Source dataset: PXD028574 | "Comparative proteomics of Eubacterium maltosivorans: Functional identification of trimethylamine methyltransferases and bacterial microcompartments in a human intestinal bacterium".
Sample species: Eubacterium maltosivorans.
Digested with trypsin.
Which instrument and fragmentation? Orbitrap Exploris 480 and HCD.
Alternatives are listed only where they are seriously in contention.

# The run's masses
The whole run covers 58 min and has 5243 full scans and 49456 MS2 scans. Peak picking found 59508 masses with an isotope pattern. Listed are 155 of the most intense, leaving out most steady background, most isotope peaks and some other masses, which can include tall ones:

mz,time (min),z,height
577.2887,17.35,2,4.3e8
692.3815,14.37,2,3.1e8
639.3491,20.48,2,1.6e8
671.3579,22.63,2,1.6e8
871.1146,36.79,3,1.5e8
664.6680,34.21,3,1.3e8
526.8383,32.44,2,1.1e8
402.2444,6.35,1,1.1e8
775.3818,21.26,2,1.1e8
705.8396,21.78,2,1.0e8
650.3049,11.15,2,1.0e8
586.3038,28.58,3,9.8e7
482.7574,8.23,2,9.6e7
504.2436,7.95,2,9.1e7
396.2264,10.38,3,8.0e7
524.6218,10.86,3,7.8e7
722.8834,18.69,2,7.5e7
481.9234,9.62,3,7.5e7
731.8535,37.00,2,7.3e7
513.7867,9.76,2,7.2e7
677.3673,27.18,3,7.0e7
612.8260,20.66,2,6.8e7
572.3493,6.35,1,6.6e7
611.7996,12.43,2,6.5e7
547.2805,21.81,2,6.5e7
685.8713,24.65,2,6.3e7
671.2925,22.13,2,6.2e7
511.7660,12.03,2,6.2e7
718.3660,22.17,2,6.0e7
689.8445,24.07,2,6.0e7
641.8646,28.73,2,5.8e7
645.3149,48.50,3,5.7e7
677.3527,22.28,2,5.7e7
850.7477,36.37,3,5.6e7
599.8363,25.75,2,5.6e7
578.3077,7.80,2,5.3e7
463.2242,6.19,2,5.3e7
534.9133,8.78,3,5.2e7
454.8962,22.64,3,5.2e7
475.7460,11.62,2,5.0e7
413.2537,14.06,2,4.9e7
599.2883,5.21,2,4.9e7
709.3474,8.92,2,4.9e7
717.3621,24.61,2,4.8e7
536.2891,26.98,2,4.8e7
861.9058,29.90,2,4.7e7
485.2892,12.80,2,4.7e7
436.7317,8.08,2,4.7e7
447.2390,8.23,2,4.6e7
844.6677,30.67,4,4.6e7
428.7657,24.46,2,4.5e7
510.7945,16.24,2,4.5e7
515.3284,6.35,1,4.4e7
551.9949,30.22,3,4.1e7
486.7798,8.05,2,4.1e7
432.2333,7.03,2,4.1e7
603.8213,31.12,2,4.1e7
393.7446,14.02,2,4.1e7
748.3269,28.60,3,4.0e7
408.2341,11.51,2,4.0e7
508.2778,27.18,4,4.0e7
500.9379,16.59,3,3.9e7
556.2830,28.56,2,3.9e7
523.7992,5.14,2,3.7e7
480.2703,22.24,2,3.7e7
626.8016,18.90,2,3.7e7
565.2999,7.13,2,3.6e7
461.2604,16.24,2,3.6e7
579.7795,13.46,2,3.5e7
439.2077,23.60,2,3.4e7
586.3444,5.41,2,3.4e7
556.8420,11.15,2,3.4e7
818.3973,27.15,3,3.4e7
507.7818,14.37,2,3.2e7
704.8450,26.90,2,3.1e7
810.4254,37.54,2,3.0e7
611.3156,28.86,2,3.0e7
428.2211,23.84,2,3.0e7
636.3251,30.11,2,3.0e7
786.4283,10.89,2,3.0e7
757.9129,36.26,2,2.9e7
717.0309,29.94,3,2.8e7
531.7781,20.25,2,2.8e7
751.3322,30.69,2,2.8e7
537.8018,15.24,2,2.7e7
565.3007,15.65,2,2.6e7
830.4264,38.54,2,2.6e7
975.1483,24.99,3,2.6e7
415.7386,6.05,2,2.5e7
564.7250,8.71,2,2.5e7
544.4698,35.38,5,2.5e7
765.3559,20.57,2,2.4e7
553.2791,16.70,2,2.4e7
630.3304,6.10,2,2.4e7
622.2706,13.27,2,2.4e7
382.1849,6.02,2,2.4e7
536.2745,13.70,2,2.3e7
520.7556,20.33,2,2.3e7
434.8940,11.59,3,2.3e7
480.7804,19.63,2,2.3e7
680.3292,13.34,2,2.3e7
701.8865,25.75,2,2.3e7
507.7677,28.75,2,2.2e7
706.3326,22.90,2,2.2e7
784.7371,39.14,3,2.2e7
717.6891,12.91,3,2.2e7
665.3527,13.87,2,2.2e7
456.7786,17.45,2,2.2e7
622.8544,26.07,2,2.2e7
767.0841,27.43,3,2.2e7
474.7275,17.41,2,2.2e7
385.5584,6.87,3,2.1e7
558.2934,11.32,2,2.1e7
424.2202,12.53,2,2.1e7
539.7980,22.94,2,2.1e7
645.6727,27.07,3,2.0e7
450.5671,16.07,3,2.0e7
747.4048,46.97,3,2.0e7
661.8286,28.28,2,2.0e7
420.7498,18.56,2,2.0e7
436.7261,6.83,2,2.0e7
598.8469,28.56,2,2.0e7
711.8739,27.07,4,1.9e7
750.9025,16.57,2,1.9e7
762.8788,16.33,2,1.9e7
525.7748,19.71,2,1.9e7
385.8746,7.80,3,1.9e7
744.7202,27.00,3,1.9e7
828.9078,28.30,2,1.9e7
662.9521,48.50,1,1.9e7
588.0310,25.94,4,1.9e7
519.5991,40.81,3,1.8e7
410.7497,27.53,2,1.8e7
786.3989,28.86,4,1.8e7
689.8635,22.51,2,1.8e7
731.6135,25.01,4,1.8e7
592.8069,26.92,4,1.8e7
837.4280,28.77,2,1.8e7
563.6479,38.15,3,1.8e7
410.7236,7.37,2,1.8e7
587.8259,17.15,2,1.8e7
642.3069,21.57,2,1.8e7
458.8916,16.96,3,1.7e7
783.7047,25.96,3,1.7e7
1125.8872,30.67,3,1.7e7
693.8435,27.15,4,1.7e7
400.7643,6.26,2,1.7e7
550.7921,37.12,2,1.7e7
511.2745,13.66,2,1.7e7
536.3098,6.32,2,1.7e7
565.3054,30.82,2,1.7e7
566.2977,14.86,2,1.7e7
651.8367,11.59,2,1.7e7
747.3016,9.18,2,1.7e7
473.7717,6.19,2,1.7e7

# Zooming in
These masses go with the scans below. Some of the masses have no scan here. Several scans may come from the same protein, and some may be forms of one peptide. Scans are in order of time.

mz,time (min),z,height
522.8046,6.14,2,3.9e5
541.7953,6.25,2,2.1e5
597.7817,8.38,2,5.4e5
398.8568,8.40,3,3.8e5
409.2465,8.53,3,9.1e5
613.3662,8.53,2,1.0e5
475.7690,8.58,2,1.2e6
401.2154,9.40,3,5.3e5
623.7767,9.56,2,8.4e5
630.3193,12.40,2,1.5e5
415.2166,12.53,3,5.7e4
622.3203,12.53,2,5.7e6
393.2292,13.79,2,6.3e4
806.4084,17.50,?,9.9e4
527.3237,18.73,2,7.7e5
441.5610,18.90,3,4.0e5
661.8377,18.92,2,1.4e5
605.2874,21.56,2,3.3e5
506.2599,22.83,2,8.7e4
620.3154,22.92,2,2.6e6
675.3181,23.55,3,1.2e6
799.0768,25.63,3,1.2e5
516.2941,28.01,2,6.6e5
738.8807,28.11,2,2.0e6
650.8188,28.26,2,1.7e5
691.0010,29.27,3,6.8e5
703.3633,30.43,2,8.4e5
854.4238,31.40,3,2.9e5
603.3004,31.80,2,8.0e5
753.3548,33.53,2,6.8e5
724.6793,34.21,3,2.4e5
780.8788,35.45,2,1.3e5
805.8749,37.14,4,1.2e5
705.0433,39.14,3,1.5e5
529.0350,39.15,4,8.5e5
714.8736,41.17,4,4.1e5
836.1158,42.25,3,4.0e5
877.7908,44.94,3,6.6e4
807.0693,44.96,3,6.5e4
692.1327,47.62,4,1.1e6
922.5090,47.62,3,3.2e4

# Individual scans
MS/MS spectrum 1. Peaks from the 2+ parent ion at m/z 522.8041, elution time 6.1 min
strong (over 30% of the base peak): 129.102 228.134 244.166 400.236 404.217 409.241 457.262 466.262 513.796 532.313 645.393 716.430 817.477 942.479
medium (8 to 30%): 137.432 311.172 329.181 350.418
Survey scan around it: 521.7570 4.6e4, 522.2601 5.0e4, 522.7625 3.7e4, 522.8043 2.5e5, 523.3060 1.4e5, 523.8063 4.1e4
Peak annotations: 129.102 y1-18, 228.134 b2, 311.172 b3-18, 329.181 b3, 400.236 y8-18^2+, 404.217 y4, 409.241 y8^2+, 457.262 y9-18^2+, 466.262 y9^2+, 513.796 prec-18^2+, 532.313 y5, 645.393 y6, 716.430 y7, 817.477 y8
Suggested sequence: LNTALKEAGK - very strong, 99%
Protein: V-type ATP synthase subunit E (CPZ25_003365, A0A4P9C4W3)

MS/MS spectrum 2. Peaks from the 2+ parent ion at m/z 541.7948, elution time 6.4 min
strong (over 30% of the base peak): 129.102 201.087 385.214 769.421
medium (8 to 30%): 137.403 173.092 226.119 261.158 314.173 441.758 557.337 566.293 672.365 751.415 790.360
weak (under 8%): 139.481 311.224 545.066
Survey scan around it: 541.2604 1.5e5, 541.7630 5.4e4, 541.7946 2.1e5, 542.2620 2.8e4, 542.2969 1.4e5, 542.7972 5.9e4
Peak annotations: 129.102 y1-18, 173.092 a2, 201.087 b2, 226.119 GPA internal, 314.173 b3, 385.214 y8^2+, 441.758 y9^2+, 557.337 y6, 566.293 PDGPAK internal, 672.365 y7, 751.415 y8-18, 769.421 y8
Suggested sequence: EALPDGPAKGK - strong, 90%
Protein: Aldehyde ferredoxin oxidoreductase (CPZ25_002030, A0A4P9C438)

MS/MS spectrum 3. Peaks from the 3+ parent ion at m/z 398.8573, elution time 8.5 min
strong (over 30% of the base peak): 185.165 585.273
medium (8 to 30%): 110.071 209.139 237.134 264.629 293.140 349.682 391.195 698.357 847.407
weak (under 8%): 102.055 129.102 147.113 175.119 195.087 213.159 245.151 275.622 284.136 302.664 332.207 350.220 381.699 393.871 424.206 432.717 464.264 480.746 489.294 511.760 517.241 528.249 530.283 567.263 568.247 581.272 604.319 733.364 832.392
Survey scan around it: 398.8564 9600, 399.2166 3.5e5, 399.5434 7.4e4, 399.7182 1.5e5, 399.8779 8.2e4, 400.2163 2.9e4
Peak annotations: 102.055 imm E, 175.119 y1, 517.241 b4, 581.272 y5
Suggested sequence: KQEMPAYDGR - strong, 90%
Protein: Aldehyde ferredoxin oxidoreductase (CPZ25_002030, A0A4P9C438)

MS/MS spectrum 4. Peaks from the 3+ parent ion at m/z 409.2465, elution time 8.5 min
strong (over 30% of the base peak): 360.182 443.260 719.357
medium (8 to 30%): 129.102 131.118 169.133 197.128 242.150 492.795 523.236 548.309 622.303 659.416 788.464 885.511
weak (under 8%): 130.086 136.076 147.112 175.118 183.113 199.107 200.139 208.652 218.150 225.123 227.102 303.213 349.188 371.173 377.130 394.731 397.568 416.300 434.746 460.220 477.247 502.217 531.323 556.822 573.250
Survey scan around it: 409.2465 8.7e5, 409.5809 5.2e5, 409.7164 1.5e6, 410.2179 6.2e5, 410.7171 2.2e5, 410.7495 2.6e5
Peak annotations: 175.118 y1, 200.139 y3-17^2+, 208.652 y3^2+, 225.123 b2-17, 242.150 b2, 303.213 y2, 394.731 y6^2+, 416.300 y3, 434.746 y7-17^2+, 443.260 y7^2+, 492.795 y8^2+, 531.323 y4, 548.309 y9-17^2+, 556.822 y9^2+, 659.416 y5, 788.464 y6, 885.511 y7
Suggested sequence: LQVPEKDIKR - very strong, 99%
Protein: V-type ATP synthase subunit E (CPZ25_003365, A0A4P9C4W3)

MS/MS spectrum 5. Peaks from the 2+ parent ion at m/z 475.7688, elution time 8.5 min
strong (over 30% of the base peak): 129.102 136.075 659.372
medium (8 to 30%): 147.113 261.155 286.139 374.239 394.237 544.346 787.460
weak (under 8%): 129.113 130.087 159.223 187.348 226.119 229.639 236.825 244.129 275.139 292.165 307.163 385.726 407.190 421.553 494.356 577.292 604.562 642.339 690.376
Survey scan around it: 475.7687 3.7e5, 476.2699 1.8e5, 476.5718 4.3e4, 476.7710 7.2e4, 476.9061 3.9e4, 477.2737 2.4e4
Peak annotations: 129.102 y1-18, 130.087 y1-17, 136.075 imm Y, 147.113 y1, 244.129 y2-17, 261.155 y2, 275.139 b2-17, 286.139 DGL internal, 292.165 b2, 374.239 y3, 385.726 y7-17^2+, 394.237 y7^2+, 407.190 b3, 544.346 y5, 577.292 b5, 642.339 y6-17, 659.372 y6, 690.376 b6, 787.460 y7
Suggested sequence: YKDGLLNK - very strong, 99%
Protein: V-type ATP synthase subunit E (CPZ25_003365, A0A4P9C4W3)

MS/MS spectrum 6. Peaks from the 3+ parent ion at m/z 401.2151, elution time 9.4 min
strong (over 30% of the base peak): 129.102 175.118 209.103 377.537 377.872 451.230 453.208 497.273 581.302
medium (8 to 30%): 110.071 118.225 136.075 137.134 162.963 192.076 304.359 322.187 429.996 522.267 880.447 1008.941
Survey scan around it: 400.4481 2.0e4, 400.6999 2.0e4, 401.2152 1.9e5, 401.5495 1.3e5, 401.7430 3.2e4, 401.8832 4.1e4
Peak annotations: 110.071 imm H, 136.075 imm Y, 175.118 y1, 209.103 b2, 322.187 b3, 377.537 y9^3+, 377.872 y9^3+ isotope, 451.230 b4, 453.208 y3, 497.273 y8^2+, 522.267 b5, 581.302 y4, 880.447 y7
Suggested sequence: AHLEAVKYDR - very strong, 99%
Protein: Acetyl-CoA synthase subunit gamma (CPZ25_018695, A0A4V1GMH0)

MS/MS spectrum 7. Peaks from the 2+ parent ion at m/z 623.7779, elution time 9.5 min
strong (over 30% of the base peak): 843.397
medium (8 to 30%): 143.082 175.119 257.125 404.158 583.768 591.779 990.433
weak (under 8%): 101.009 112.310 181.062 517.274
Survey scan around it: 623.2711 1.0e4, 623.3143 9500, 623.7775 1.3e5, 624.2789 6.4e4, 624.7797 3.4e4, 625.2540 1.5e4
Peak annotations: 143.082 b2, 175.119 y1, 257.125 b3, 404.158 b4, 517.274 y4, 591.779 prec-64^2+, 843.397 y7, 990.433 y8
Suggested sequence: AANM[Oxidation]PNDNIDR - very strong, 99%
Protein: Probable transcriptional regulatory protein CPZ25_005515 (CPZ25_005515, A0A4P9C5Z1)

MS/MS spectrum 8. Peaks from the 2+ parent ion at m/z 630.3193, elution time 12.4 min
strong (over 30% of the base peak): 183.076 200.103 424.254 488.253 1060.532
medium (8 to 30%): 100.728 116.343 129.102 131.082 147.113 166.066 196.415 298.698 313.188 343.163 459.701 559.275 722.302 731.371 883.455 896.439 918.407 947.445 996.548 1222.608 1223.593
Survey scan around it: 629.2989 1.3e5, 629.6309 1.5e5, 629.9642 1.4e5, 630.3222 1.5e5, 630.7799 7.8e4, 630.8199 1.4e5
Peak annotations: 129.102 y1-18, 147.113 y1, 183.076 b2-17, 200.103 b2, 313.188 b3, 424.254 y4-64, 488.253 y4, 731.371 y7, 883.455 y9-64, 947.445 y9, 1060.532 y10
Suggested sequence: AQLSEATAPPM[Oxidation]K - strong, 90%
Protein: Acetyl-CoA synthase subunit gamma (CPZ25_018695, A0A4V1GMH0)

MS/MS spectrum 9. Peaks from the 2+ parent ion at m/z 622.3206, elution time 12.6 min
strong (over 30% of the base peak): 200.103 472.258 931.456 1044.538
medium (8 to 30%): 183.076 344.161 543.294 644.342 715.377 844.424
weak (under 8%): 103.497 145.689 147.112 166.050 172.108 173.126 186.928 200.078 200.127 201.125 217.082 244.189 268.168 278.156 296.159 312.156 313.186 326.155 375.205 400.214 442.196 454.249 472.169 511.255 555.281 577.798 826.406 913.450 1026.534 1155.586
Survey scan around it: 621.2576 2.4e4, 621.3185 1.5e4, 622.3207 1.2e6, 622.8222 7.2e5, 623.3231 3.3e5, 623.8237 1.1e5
Against scan 8, the neutral mass is about 16.00 Da lighter. The peaks in common include scan 8's b2, b3 and y1. Shifted by that mass: scan 8's y4 to 472.258, y7 to 715.377, y9 to 931.456, y10 to 1044.538.
Peak annotations: 147.112 y1, 172.108 a2, 183.076 b2-17, 200.103 b2, 217.082 SE internal, 278.156 y2, 296.159 b3-17, 313.186 b3, 326.155 PPM internal, 375.205 y3, 400.214 b4, 454.249 y4-18, 472.258 y4, 511.255 b5-18, 543.294 y5, 577.798 y11-18^2+, 644.342 y6, 715.377 y7, 826.406 y8-18, 844.424 y8, 913.450 y9-18, 931.456 y9, 1026.534 y10-18, 1044.538 y10
Suggested sequence: AQLSEATAPPMK - very strong, 99%
Protein: Acetyl-CoA synthase subunit gamma (CPZ25_018695, A0A4V1GMH0)

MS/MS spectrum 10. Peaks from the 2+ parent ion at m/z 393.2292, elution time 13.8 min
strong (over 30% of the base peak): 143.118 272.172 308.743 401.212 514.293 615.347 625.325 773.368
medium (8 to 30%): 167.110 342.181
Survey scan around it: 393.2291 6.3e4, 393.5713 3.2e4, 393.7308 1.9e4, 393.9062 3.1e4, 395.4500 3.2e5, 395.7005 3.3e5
Peak annotations: 143.118 a2, 272.172 y2, 401.212 y3, 514.293 b5, 615.347 y5
Suggested sequence: GLTLEPR - strong, 95%
Protein: Dihydroorotate dehydrogenase (pyrD, A0A4P9CAV3)

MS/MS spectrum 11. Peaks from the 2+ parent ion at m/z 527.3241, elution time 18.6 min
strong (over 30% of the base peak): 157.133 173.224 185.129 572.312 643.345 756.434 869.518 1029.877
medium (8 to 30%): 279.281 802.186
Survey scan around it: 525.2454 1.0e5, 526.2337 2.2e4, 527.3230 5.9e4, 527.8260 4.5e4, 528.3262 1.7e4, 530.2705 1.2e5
Peak annotations: 157.133 a2, 185.129 b2, 572.312 y6, 643.345 y7, 756.434 y8, 869.518 y9
Suggested sequence: ALIIATGAAPR - strong, 90%
Protein: Thioredoxin reductase (trxB, A0A4V1GMB9)

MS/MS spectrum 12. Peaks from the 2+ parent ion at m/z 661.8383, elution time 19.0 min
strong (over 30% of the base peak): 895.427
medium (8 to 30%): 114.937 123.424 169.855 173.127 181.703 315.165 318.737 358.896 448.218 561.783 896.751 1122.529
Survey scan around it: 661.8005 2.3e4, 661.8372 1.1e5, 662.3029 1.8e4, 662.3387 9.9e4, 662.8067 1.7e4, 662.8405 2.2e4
Peak annotations: 173.127 a2, 315.165 b3, 448.218 y7^2+, 561.783 y9^2+, 895.427 y7
Suggested sequence: SLNLPHEDELR - strong, 90%
Protein: Thioredoxin reductase (trxB, A0A4V1GMB9)

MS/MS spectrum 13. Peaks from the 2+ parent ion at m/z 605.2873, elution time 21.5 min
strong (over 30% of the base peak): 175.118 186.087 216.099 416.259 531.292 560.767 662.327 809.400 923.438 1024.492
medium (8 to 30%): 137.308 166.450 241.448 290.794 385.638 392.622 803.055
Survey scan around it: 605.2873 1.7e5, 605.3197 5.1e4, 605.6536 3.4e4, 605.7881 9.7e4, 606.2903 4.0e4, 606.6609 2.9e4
Peak annotations: 175.118 y1, 186.087 b2, 216.099 NT internal, 416.259 y3, 531.292 y4, 560.767 y9-18^2+, 662.327 y5, 809.400 y6, 923.438 y7, 1024.492 y8
Suggested sequence: ANTNFMDLQR - very strong, 99%
Protein: LemA family protein (CPZ25_016500, A0A4P9CB78)

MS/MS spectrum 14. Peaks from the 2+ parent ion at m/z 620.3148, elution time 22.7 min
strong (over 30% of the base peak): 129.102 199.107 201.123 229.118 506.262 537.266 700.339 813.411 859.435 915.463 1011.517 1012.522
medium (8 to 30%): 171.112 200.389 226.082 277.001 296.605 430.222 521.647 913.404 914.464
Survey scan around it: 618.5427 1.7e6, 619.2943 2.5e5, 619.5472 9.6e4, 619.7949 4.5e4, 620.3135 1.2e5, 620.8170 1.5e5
Peak annotations: 129.102 y1-18, 171.112 PT-28 internal, 199.107 PT internal, 201.123 a2, 229.118 b2, 506.262 y8^2+, 537.266 y4, 700.339 y5, 813.411 y6, 914.464 y7, 1011.517 y8, 1012.522 y8 isotope
Suggested sequence: VEPTIYEFNK - very strong, 99%
Protein: Acetyl-CoA synthase subunit gamma (CPZ25_018695, A0A4V1GMH0)

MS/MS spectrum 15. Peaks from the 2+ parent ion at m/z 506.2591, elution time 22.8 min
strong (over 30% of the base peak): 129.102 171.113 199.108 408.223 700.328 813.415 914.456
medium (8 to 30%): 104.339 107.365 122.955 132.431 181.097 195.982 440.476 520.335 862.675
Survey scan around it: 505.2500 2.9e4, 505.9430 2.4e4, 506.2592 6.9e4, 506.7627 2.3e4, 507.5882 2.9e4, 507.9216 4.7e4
Relative to scan 14, this peptide measures about 228.11 Da lighter. Recurring here: scan 14's y5, y6 and y7.
Peak annotations: 129.102 y1-18, 171.113 a2, 181.097 b2-18, 199.108 b2, 408.223 y3, 700.328 y5, 813.415 y6, 914.456 y7
Suggested sequence: PTIYEFNK - very strong, 99%
Protein: Acetyl-CoA synthase subunit gamma (CPZ25_018695, A0A4V1GMH0)

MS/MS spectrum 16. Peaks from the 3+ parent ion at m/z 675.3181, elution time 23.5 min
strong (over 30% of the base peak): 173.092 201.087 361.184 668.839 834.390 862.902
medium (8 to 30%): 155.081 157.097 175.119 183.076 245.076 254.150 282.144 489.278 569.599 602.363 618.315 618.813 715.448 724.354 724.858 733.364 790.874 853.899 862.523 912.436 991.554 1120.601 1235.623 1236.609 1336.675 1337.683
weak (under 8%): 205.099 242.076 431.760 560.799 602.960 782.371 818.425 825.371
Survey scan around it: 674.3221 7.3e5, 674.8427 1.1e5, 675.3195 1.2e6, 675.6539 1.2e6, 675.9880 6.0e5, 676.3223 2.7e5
Peak annotations: 157.097 VG internal, 173.092 a2, 175.119 y1, 183.076 b2-18, 201.087 b2, 245.076 DE internal, 282.144 b3-18, 361.184 y3, 431.760 y7^2+, 489.278 y4, 560.799 y9^2+, 602.363 y5, 618.315 y10^2+, 618.813 y10^2+ isotope, 668.839 y11^2+, 715.448 y6, 724.354 y12-18^2+, 724.858 y12-18^2+ isotope, 733.364 y12^2+, 782.371 y13-17^2+, 790.874 y13^2+, 834.390 y14^2+, 853.899 y15-18^2+, 862.523 y7, 862.902 y15^2+, 912.436 y16^2+, 991.554 y8, 1120.601 y9, 1235.623 y10, 1336.675 y11, 1337.683 y11 isotope
Suggested sequence: EAVGSDETDEEFLLKGER - very strong, 99%
Protein: Aldehyde ferredoxin oxidoreductase (CPZ25_002030, A0A4P9C438)

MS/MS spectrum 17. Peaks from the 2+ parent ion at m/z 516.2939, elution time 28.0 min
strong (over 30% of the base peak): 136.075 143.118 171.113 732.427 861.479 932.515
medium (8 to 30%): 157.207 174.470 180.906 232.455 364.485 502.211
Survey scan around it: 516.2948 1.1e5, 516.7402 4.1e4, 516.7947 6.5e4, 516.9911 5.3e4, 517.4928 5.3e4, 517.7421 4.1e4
Peak annotations: 143.118 a2, 171.113 b2, 732.427 y6, 861.479 y7, 932.515 y8
Suggested sequence: VAELDIMLK - strong, 90%
Protein: Aldehyde ferredoxin oxidoreductase (CPZ25_002030, A0A4P9C438)

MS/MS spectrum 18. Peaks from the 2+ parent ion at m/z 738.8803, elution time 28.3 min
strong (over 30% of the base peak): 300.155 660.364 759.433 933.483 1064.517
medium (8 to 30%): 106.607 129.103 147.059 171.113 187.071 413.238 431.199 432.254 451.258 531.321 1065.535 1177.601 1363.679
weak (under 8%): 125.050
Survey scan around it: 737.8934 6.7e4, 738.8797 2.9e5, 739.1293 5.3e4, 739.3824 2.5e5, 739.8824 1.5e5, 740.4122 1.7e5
Peak annotations: 171.113 b2, 187.071 GE internal, 300.155 b3, 413.238 b4, 432.254 y4, 531.321 y5, 660.364 y6, 759.433 y7, 933.483 y8, 1064.517 y9, 1177.601 y10
Suggested sequence: IGELMC[Propionamide]VEVASVR - strong, 90%
Protein: Acetyl-CoA synthase subunit gamma (CPZ25_018695, A0A4V1GMH0)

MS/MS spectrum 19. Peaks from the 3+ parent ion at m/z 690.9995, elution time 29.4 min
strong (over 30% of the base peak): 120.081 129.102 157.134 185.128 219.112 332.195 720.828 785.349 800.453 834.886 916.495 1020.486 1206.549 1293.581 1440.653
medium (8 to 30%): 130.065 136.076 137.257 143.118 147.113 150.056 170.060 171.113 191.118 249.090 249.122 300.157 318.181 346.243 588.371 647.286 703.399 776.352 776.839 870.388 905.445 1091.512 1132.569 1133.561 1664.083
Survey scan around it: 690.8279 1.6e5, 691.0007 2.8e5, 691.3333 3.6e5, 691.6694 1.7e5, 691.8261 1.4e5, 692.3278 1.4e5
Peak annotations: 120.081 imm F, 129.102 y1-18, 143.118 AV-28 internal, 147.113 y1, 157.134 a2, 171.113 AV internal, 185.128 b2, 191.118 FA-28 internal, 219.112 FA internal, 300.157 AVE internal, 318.181 FAV internal, 332.195 b3, 346.243 y3, 588.371 y5, 647.286 y12^2+, 703.399 y6, 720.828 y13^2+, 776.352 y14-18^2+, 776.839 y14-17^2+, 785.349 y14^2+, 834.886 y15^2+, 870.388 y16^2+, 905.445 y8, 1020.486 y9, 1091.512 y10, 1206.549 y11, 1293.581 y12, 1440.653 y13
Suggested sequence: ALFAVEFSDADSDDEIAKK - very strong, 99%
Protein: Acetyl-CoA synthase subunit gamma (CPZ25_018695, A0A4V1GMH0)

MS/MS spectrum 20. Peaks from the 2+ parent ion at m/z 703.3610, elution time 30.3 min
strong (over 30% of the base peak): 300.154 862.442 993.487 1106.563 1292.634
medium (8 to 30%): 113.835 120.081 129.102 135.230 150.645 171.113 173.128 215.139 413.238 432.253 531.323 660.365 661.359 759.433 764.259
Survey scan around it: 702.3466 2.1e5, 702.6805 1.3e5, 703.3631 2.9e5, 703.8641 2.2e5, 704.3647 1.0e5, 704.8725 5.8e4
Compared with scan 18, the neutral mass is about 71.04 Da lighter. Recurring here: that scan's b2, b3, b4, y4, y5, y6 and y7. Shifted by that mass: that scan's y8 to 862.442, y9 to 993.487, y10 to 1106.563.
Peak annotations: 171.113 b2, 300.154 b3, 413.238 b4, 432.253 y4, 531.323 y5, 660.365 y6, 759.433 y7, 862.442 y8, 993.487 y9, 1106.563 y10, 1292.634 y12
Suggested sequence: IGELMCVEVASVR - very strong, 99%
Protein: Acetyl-CoA synthase subunit gamma (CPZ25_018695, A0A4V1GMH0)

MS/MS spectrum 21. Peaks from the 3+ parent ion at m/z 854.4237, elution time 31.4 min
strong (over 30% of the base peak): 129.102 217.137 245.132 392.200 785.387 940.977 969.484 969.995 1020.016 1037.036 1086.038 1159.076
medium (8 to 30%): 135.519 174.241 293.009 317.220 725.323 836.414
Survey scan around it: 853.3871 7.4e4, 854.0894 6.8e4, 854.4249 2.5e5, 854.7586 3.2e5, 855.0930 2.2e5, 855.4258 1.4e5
Peak annotations: 129.102 y1-18, 217.137 a2, 245.132 b2, 317.220 y3, 392.200 b3, 785.387 y15^2+, 940.977 y18^2+, 969.484 y19^2+, 969.995 y19^2+ isotope, 1020.016 y20^2+, 1159.076 y22^2+
Suggested sequence: MIFMTGPLTGTAASC[Propionamide]SGRYEVVAK - very weak, 30%; else anything else - moderate, 70%
Protein: Aldehyde ferredoxin oxidoreductase (CPZ25_002030, A0A4P9C438), if the peptide is right

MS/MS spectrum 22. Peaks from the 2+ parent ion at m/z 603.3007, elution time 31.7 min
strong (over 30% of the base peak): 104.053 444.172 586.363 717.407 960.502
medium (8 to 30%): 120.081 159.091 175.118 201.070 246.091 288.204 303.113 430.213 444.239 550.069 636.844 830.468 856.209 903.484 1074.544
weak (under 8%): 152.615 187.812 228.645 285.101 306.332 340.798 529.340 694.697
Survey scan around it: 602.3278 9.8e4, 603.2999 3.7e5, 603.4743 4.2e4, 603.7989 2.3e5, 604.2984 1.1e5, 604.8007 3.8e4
Peak annotations: 104.053 imm M, 159.091 imm W, 175.118 y1, 246.091 b2, 285.101 b3-18, 288.204 y2, 303.113 b3, 430.213 MGQL internal, 529.340 y4, 586.363 y5, 717.407 y6, 903.484 y7, 960.502 y8, 1074.544 y9
Suggested sequence: MNGWMGQLIR - very strong, 99%
Protein: Aldehyde ferredoxin oxidoreductase (CPZ25_002030, A0A4P9C438)

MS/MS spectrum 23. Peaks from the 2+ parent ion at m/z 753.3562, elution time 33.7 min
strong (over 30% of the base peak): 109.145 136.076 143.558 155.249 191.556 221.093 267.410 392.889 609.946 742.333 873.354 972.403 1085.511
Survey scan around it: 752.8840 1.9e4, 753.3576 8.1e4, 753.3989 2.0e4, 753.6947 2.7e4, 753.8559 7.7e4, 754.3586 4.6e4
Peak annotations: 136.076 imm Y, 221.093 b2, 873.354 y7, 972.403 y8, 1085.511 y9
Suggested sequence: YGSIIVMSDMDFK - strong, 90%
Protein: Acetyl-CoA synthase subunit gamma (CPZ25_018695, A0A4V1GMH0)

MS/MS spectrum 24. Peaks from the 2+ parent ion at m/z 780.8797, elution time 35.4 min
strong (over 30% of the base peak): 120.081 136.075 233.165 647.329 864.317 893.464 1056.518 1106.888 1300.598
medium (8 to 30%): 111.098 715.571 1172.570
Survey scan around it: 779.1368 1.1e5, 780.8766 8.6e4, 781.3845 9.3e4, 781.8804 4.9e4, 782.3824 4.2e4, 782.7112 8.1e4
Peak annotations: 120.081 imm F, 136.075 imm Y, 233.165 a2, 647.329 y5, 893.464 y7, 1056.518 y8, 1300.598 y10
Suggested sequence: FIEDYFVQLC[Propionamide]GR - very weak, 35%; else anything else - moderate, 65%
Protein: Thioredoxin reductase (trxB, A0A4V1GMB9), if the peptide is right

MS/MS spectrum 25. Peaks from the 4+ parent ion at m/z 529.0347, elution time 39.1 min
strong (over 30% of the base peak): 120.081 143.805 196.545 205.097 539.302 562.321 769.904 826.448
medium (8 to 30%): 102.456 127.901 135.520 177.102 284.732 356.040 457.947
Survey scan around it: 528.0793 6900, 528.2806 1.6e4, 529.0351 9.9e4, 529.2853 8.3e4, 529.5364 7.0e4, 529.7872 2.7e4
Peak annotations: 120.081 imm F, 177.102 a2, 205.097 b2, 562.321 y5, 769.904 y14^2+, 826.448 y15^2+
Suggested sequence: FGASVISDFIKESGIADKTK - weak, 60%; else anything else - weak, 40%
Protein: Acetyl-CoA synthase subunit gamma (CPZ25_018695, A0A4V1GMH0), if the peptide is right

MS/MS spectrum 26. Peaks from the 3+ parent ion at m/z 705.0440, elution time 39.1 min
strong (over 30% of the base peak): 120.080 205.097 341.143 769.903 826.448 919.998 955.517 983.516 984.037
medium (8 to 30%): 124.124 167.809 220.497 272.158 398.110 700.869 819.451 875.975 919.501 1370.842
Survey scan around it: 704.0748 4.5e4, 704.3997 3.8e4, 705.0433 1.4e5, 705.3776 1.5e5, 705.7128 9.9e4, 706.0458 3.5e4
Peak annotations: 120.080 imm F, 205.097 b2, 769.903 y14^2+, 819.451 y8, 826.448 y15^2+, 875.975 y16^2+, 919.501 y17^2+, 983.516 y19^2+
Suggested sequence: FGASVISDFIKESGIADKTK - strong, 90%
Protein: Acetyl-CoA synthase subunit gamma (CPZ25_018695, A0A4V1GMH0)

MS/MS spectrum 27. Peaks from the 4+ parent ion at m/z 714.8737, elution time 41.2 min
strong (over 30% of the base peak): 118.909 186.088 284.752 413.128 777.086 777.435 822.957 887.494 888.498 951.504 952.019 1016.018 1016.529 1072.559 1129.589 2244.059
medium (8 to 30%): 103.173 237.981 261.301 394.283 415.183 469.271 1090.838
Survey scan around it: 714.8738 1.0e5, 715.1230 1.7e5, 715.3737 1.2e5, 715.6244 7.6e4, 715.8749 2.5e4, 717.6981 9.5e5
Peak annotations: 186.088 b2, 413.128 b4-17, 415.183 EDVA internal, 822.957 y15^2+, 887.494 y16^2+, 951.504 y17^2+, 1016.018 y18^2+, 1072.559 y19^2+
Suggested sequence: ANEDVALIEQETAEKVQSSVAAIERR - weak, 60%; else anything else - weak, 40%
Protein: V-type ATP synthase subunit E (CPZ25_003365, A0A4P9C4W3), if the peptide is right

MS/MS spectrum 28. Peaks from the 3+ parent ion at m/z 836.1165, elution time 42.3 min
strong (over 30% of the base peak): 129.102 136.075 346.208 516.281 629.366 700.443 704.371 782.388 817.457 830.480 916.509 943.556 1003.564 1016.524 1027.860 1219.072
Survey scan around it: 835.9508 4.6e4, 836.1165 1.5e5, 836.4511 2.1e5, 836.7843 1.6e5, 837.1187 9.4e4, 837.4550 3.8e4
Peak annotations: 129.102 y1-18, 136.075 imm Y, 346.208 y4, 516.281 PAYLA internal, 629.366 PAYLAI internal, 704.371 y7, 782.388 y16^2+, 817.457 y8, 830.480 b8, 916.509 y9, 943.556 b9, 1003.564 y10
Suggested sequence: SKVPAYLAIPDAGGYSVLTAWAAGK - strong, 90%
Protein: Acetyl-CoA synthase subunit gamma (CPZ25_018695, A0A4V1GMH0)

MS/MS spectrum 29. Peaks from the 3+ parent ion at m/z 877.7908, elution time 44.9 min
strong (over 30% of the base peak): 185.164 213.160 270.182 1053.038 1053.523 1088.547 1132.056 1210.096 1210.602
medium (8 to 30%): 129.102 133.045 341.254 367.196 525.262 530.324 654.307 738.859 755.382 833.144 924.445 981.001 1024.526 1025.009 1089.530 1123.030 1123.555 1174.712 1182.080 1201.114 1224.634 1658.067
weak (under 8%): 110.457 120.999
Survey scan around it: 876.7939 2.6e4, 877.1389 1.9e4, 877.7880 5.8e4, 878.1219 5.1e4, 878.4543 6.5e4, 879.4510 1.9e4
Peak annotations: 129.102 y1-18, 185.164 a2, 213.160 b2, 270.182 b3, 367.196 y3, 525.262 y5, 654.307 y6, 738.859 y13^2+, 924.445 y16^2+, 981.001 y17^2+, 1024.526 y9, 1053.038 y19^2+, 1088.547 y20^2+, 1123.030 y21-18^2+, 1123.555 y21-17^2+, 1132.056 y21^2+, 1201.114 y23-18^2+, 1210.096 y23^2+, 1210.602 y23^2+ isotope, 1224.634 y11
Suggested sequence: VLGVSAGSIEELHDTVEKIEASGYK - very strong, 99%
Protein: Acetyl-CoA synthase subunit gamma (CPZ25_018695, A0A4V1GMH0)

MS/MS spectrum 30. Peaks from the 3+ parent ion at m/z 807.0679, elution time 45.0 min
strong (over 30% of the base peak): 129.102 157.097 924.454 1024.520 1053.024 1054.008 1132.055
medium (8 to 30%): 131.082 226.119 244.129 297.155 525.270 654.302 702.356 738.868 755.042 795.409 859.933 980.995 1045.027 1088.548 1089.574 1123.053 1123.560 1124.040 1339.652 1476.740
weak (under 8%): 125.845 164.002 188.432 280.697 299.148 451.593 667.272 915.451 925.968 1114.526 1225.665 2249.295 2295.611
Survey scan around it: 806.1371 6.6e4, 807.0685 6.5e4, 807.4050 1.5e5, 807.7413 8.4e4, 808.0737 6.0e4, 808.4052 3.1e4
Compared with scan 29, the neutral mass is about 212.17 Da lighter. The two peak together, so the shorter may have broken off the longer in the ion source. Shared peaks include that scan's y6, y9, y13^2+, y16^2+, y17^2+, y19^2+, y20^2+ and y21^2+.
Peak annotations: 129.102 a2, 157.097 b2, 226.119 b3-18, 244.129 b3, 297.155 b4-18, 525.270 y5, 654.302 y6, 738.868 y13^2+, 755.042 y21^3+, 795.409 y14^2+, 859.933 y15^2+, 915.451 y16-18^2+, 924.454 y16^2+, 980.995 y17^2+, 1024.520 y9, 1053.024 y19^2+, 1088.548 y20^2+, 1123.053 y21-18^2+, 1123.560 y21-17^2+, 1132.055 y21^2+, 1339.652 y12, 1476.740 y13
Suggested sequence: GVSAGSIEELHDTVEKIEASGYK - very strong, 99%
Protein: Acetyl-CoA synthase subunit gamma (CPZ25_018695, A0A4V1GMH0)

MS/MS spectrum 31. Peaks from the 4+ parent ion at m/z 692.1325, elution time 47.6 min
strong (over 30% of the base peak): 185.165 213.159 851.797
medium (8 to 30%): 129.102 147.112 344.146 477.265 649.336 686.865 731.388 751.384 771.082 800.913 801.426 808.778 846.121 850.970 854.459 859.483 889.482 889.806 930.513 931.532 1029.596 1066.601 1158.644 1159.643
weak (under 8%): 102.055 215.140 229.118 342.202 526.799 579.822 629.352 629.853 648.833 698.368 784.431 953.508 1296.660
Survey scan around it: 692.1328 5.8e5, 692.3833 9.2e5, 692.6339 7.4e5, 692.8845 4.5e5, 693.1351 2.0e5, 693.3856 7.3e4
Peak annotations: 102.055 imm E, 129.102 y1-18, 147.112 y1, 185.165 a2, 213.159 b2, 229.118 VE internal, 342.202 b3, 344.146 VED internal, 579.822 y11^2+, 629.352 y12^2+, 629.853 y12^2+ isotope, 686.865 y13^2+, 731.388 y7, 751.384 y14^2+, 771.082 y22^3+, 800.913 y15^2+, 808.778 y23^3+, 851.797 y24^3+, 859.483 y8, 889.482 y25^3+, 930.513 y9, 1029.596 y10, 1066.601 b10, 1158.644 y11, 1159.643 y11 isotope
Suggested sequence: VIELGRVPMAVVEDVEVAKEAAEAIK - very strong, 99%
Protein: Acetyl-CoA synthase subunit gamma (CPZ25_018695, A0A4V1GMH0)

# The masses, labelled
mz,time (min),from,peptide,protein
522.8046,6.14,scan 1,LNTALKEAGK,V-type ATP synthase subunit E (A0A4P9C4W3)
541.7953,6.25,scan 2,EALPDGPAKGK,Aldehyde ferredoxin oxidoreductase (A0A4P9C438)
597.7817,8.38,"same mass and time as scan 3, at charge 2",KQEMPAYDGR,Aldehyde ferredoxin oxidoreductase (A0A4P9C438)
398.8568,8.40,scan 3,KQEMPAYDGR,Aldehyde ferredoxin oxidoreductase (A0A4P9C438)
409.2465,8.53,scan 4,LQVPEKDIKR,V-type ATP synthase subunit E (A0A4P9C4W3)
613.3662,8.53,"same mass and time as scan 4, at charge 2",LQVPEKDIKR,V-type ATP synthase subunit E (A0A4P9C4W3)
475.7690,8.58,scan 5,YKDGLLNK,V-type ATP synthase subunit E (A0A4P9C4W3)
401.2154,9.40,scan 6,AHLEAVKYDR,Acetyl-CoA synthase subunit gamma (A0A4V1GMH0)
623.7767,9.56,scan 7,AANM[Oxidation]PNDNIDR,Probable transcriptional regulatory protein CPZ25_005515 (A0A4P9C5Z1)
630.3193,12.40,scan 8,AQLSEATAPPM[Oxidation]K,Acetyl-CoA synthase subunit gamma (A0A4V1GMH0)
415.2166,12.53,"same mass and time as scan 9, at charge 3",AQLSEATAPPMK,Acetyl-CoA synthase subunit gamma (A0A4V1GMH0)
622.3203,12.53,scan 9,AQLSEATAPPMK,Acetyl-CoA synthase subunit gamma (A0A4V1GMH0)
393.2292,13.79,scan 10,GLTLEPR,pyrD
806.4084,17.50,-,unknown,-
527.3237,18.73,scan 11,ALIIATGAAPR,trxB
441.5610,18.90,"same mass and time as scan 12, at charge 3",SLNLPHEDELR,trxB
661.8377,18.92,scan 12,SLNLPHEDELR,trxB
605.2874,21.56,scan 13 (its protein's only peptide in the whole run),ANTNFMDLQR,LemA family protein (A0A4P9CB78) (rests on one peptide)
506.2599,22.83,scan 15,PTIYEFNK,Acetyl-CoA synthase subunit gamma (A0A4V1GMH0)
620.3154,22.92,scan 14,VEPTIYEFNK,Acetyl-CoA synthase subunit gamma (A0A4V1GMH0)
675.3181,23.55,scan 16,EAVGSDETDEEFLLKGER,Aldehyde ferredoxin oxidoreductase (A0A4P9C438)
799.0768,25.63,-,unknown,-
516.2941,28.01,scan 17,VAELDIMLK,Aldehyde ferredoxin oxidoreductase (A0A4P9C438)
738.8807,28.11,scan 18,IGELMC[Propionamide]VEVASVR,Acetyl-CoA synthase subunit gamma (A0A4V1GMH0)
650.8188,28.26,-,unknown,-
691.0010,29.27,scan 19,ALFAVEFSDADSDDEIAKK,Acetyl-CoA synthase subunit gamma (A0A4V1GMH0)
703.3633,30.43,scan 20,IGELMCVEVASVR,Acetyl-CoA synthase subunit gamma (A0A4V1GMH0)
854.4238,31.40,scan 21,MIFMTGPLTGTAASC[Propionamide]SGRYEVVAK (only a guess),"Aldehyde ferredoxin oxidoreductase (A0A4P9C438), if the peptide is right"
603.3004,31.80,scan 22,MNGWMGQLIR,Aldehyde ferredoxin oxidoreductase (A0A4P9C438)
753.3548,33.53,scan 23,YGSIIVMSDMDFK,Acetyl-CoA synthase subunit gamma (A0A4V1GMH0)
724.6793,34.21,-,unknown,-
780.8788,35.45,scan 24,FIEDYFVQLC[Propionamide]GR (only a guess),"trxB, if the peptide is right"
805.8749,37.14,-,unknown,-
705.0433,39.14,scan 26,FGASVISDFIKESGIADKTK,Acetyl-CoA synthase subunit gamma (A0A4V1GMH0)
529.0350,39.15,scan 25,FGASVISDFIKESGIADKTK (uncertain),"Acetyl-CoA synthase subunit gamma (A0A4V1GMH0), if the peptide is right"
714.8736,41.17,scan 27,ANEDVALIEQETAEKVQSSVAAIERR (uncertain),"V-type ATP synthase subunit E (A0A4P9C4W3), if the peptide is right"
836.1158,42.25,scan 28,SKVPAYLAIPDAGGYSVLTAWAAGK,Acetyl-CoA synthase subunit gamma (A0A4V1GMH0)
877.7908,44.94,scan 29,VLGVSAGSIEELHDTVEKIEASGYK,Acetyl-CoA synthase subunit gamma (A0A4V1GMH0)
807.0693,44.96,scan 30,GVSAGSIEELHDTVEKIEASGYK,Acetyl-CoA synthase subunit gamma (A0A4V1GMH0)
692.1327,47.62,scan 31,VIELGRVPMAVVEDVEVAKEAAEAIK,Acetyl-CoA synthase subunit gamma (A0A4V1GMH0)
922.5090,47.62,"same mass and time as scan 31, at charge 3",VIELGRVPMAVVEDVEVAKEAAEAIK,Acetyl-CoA synthase subunit gamma (A0A4V1GMH0)

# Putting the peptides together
- Scans 1, 4 and 5: 3 peptides of V-type ATP synthase subunit E (CPZ25_003365, A0A4P9C4W3). These scans cover residues 120-147 of its 201 residues. Scan 27 may belong here too.
- Scans 2, 3, 16, 17 and 22: 5 peptides of Aldehyde ferredoxin oxidoreductase (CPZ25_002030, A0A4P9C438). These scans cover residues 1-10, 422-431, 512-529 and 555-574 of its 598 residues. Scan 21 may belong here too.
- Scans 6, 8, 9, 14, 15, 18, 19, 20, 23, 26, 28, 29, 30 and 31: 12 peptides of Acetyl-CoA synthase subunit gamma (CPZ25_018695, A0A4V1GMH0). These scans cover residues 51-62, 92-110, 112-134, 149-174, 201-225, 287-299, 321-330 and 357-401 of its 448 residues. Scan 25 may belong here too.
- Scans 11 and 12: 2 peptides of Thioredoxin reductase (trxB, A0A4V1GMB9). These scans cover residues 105-126 of its 404 residues. Scan 24 may belong here too.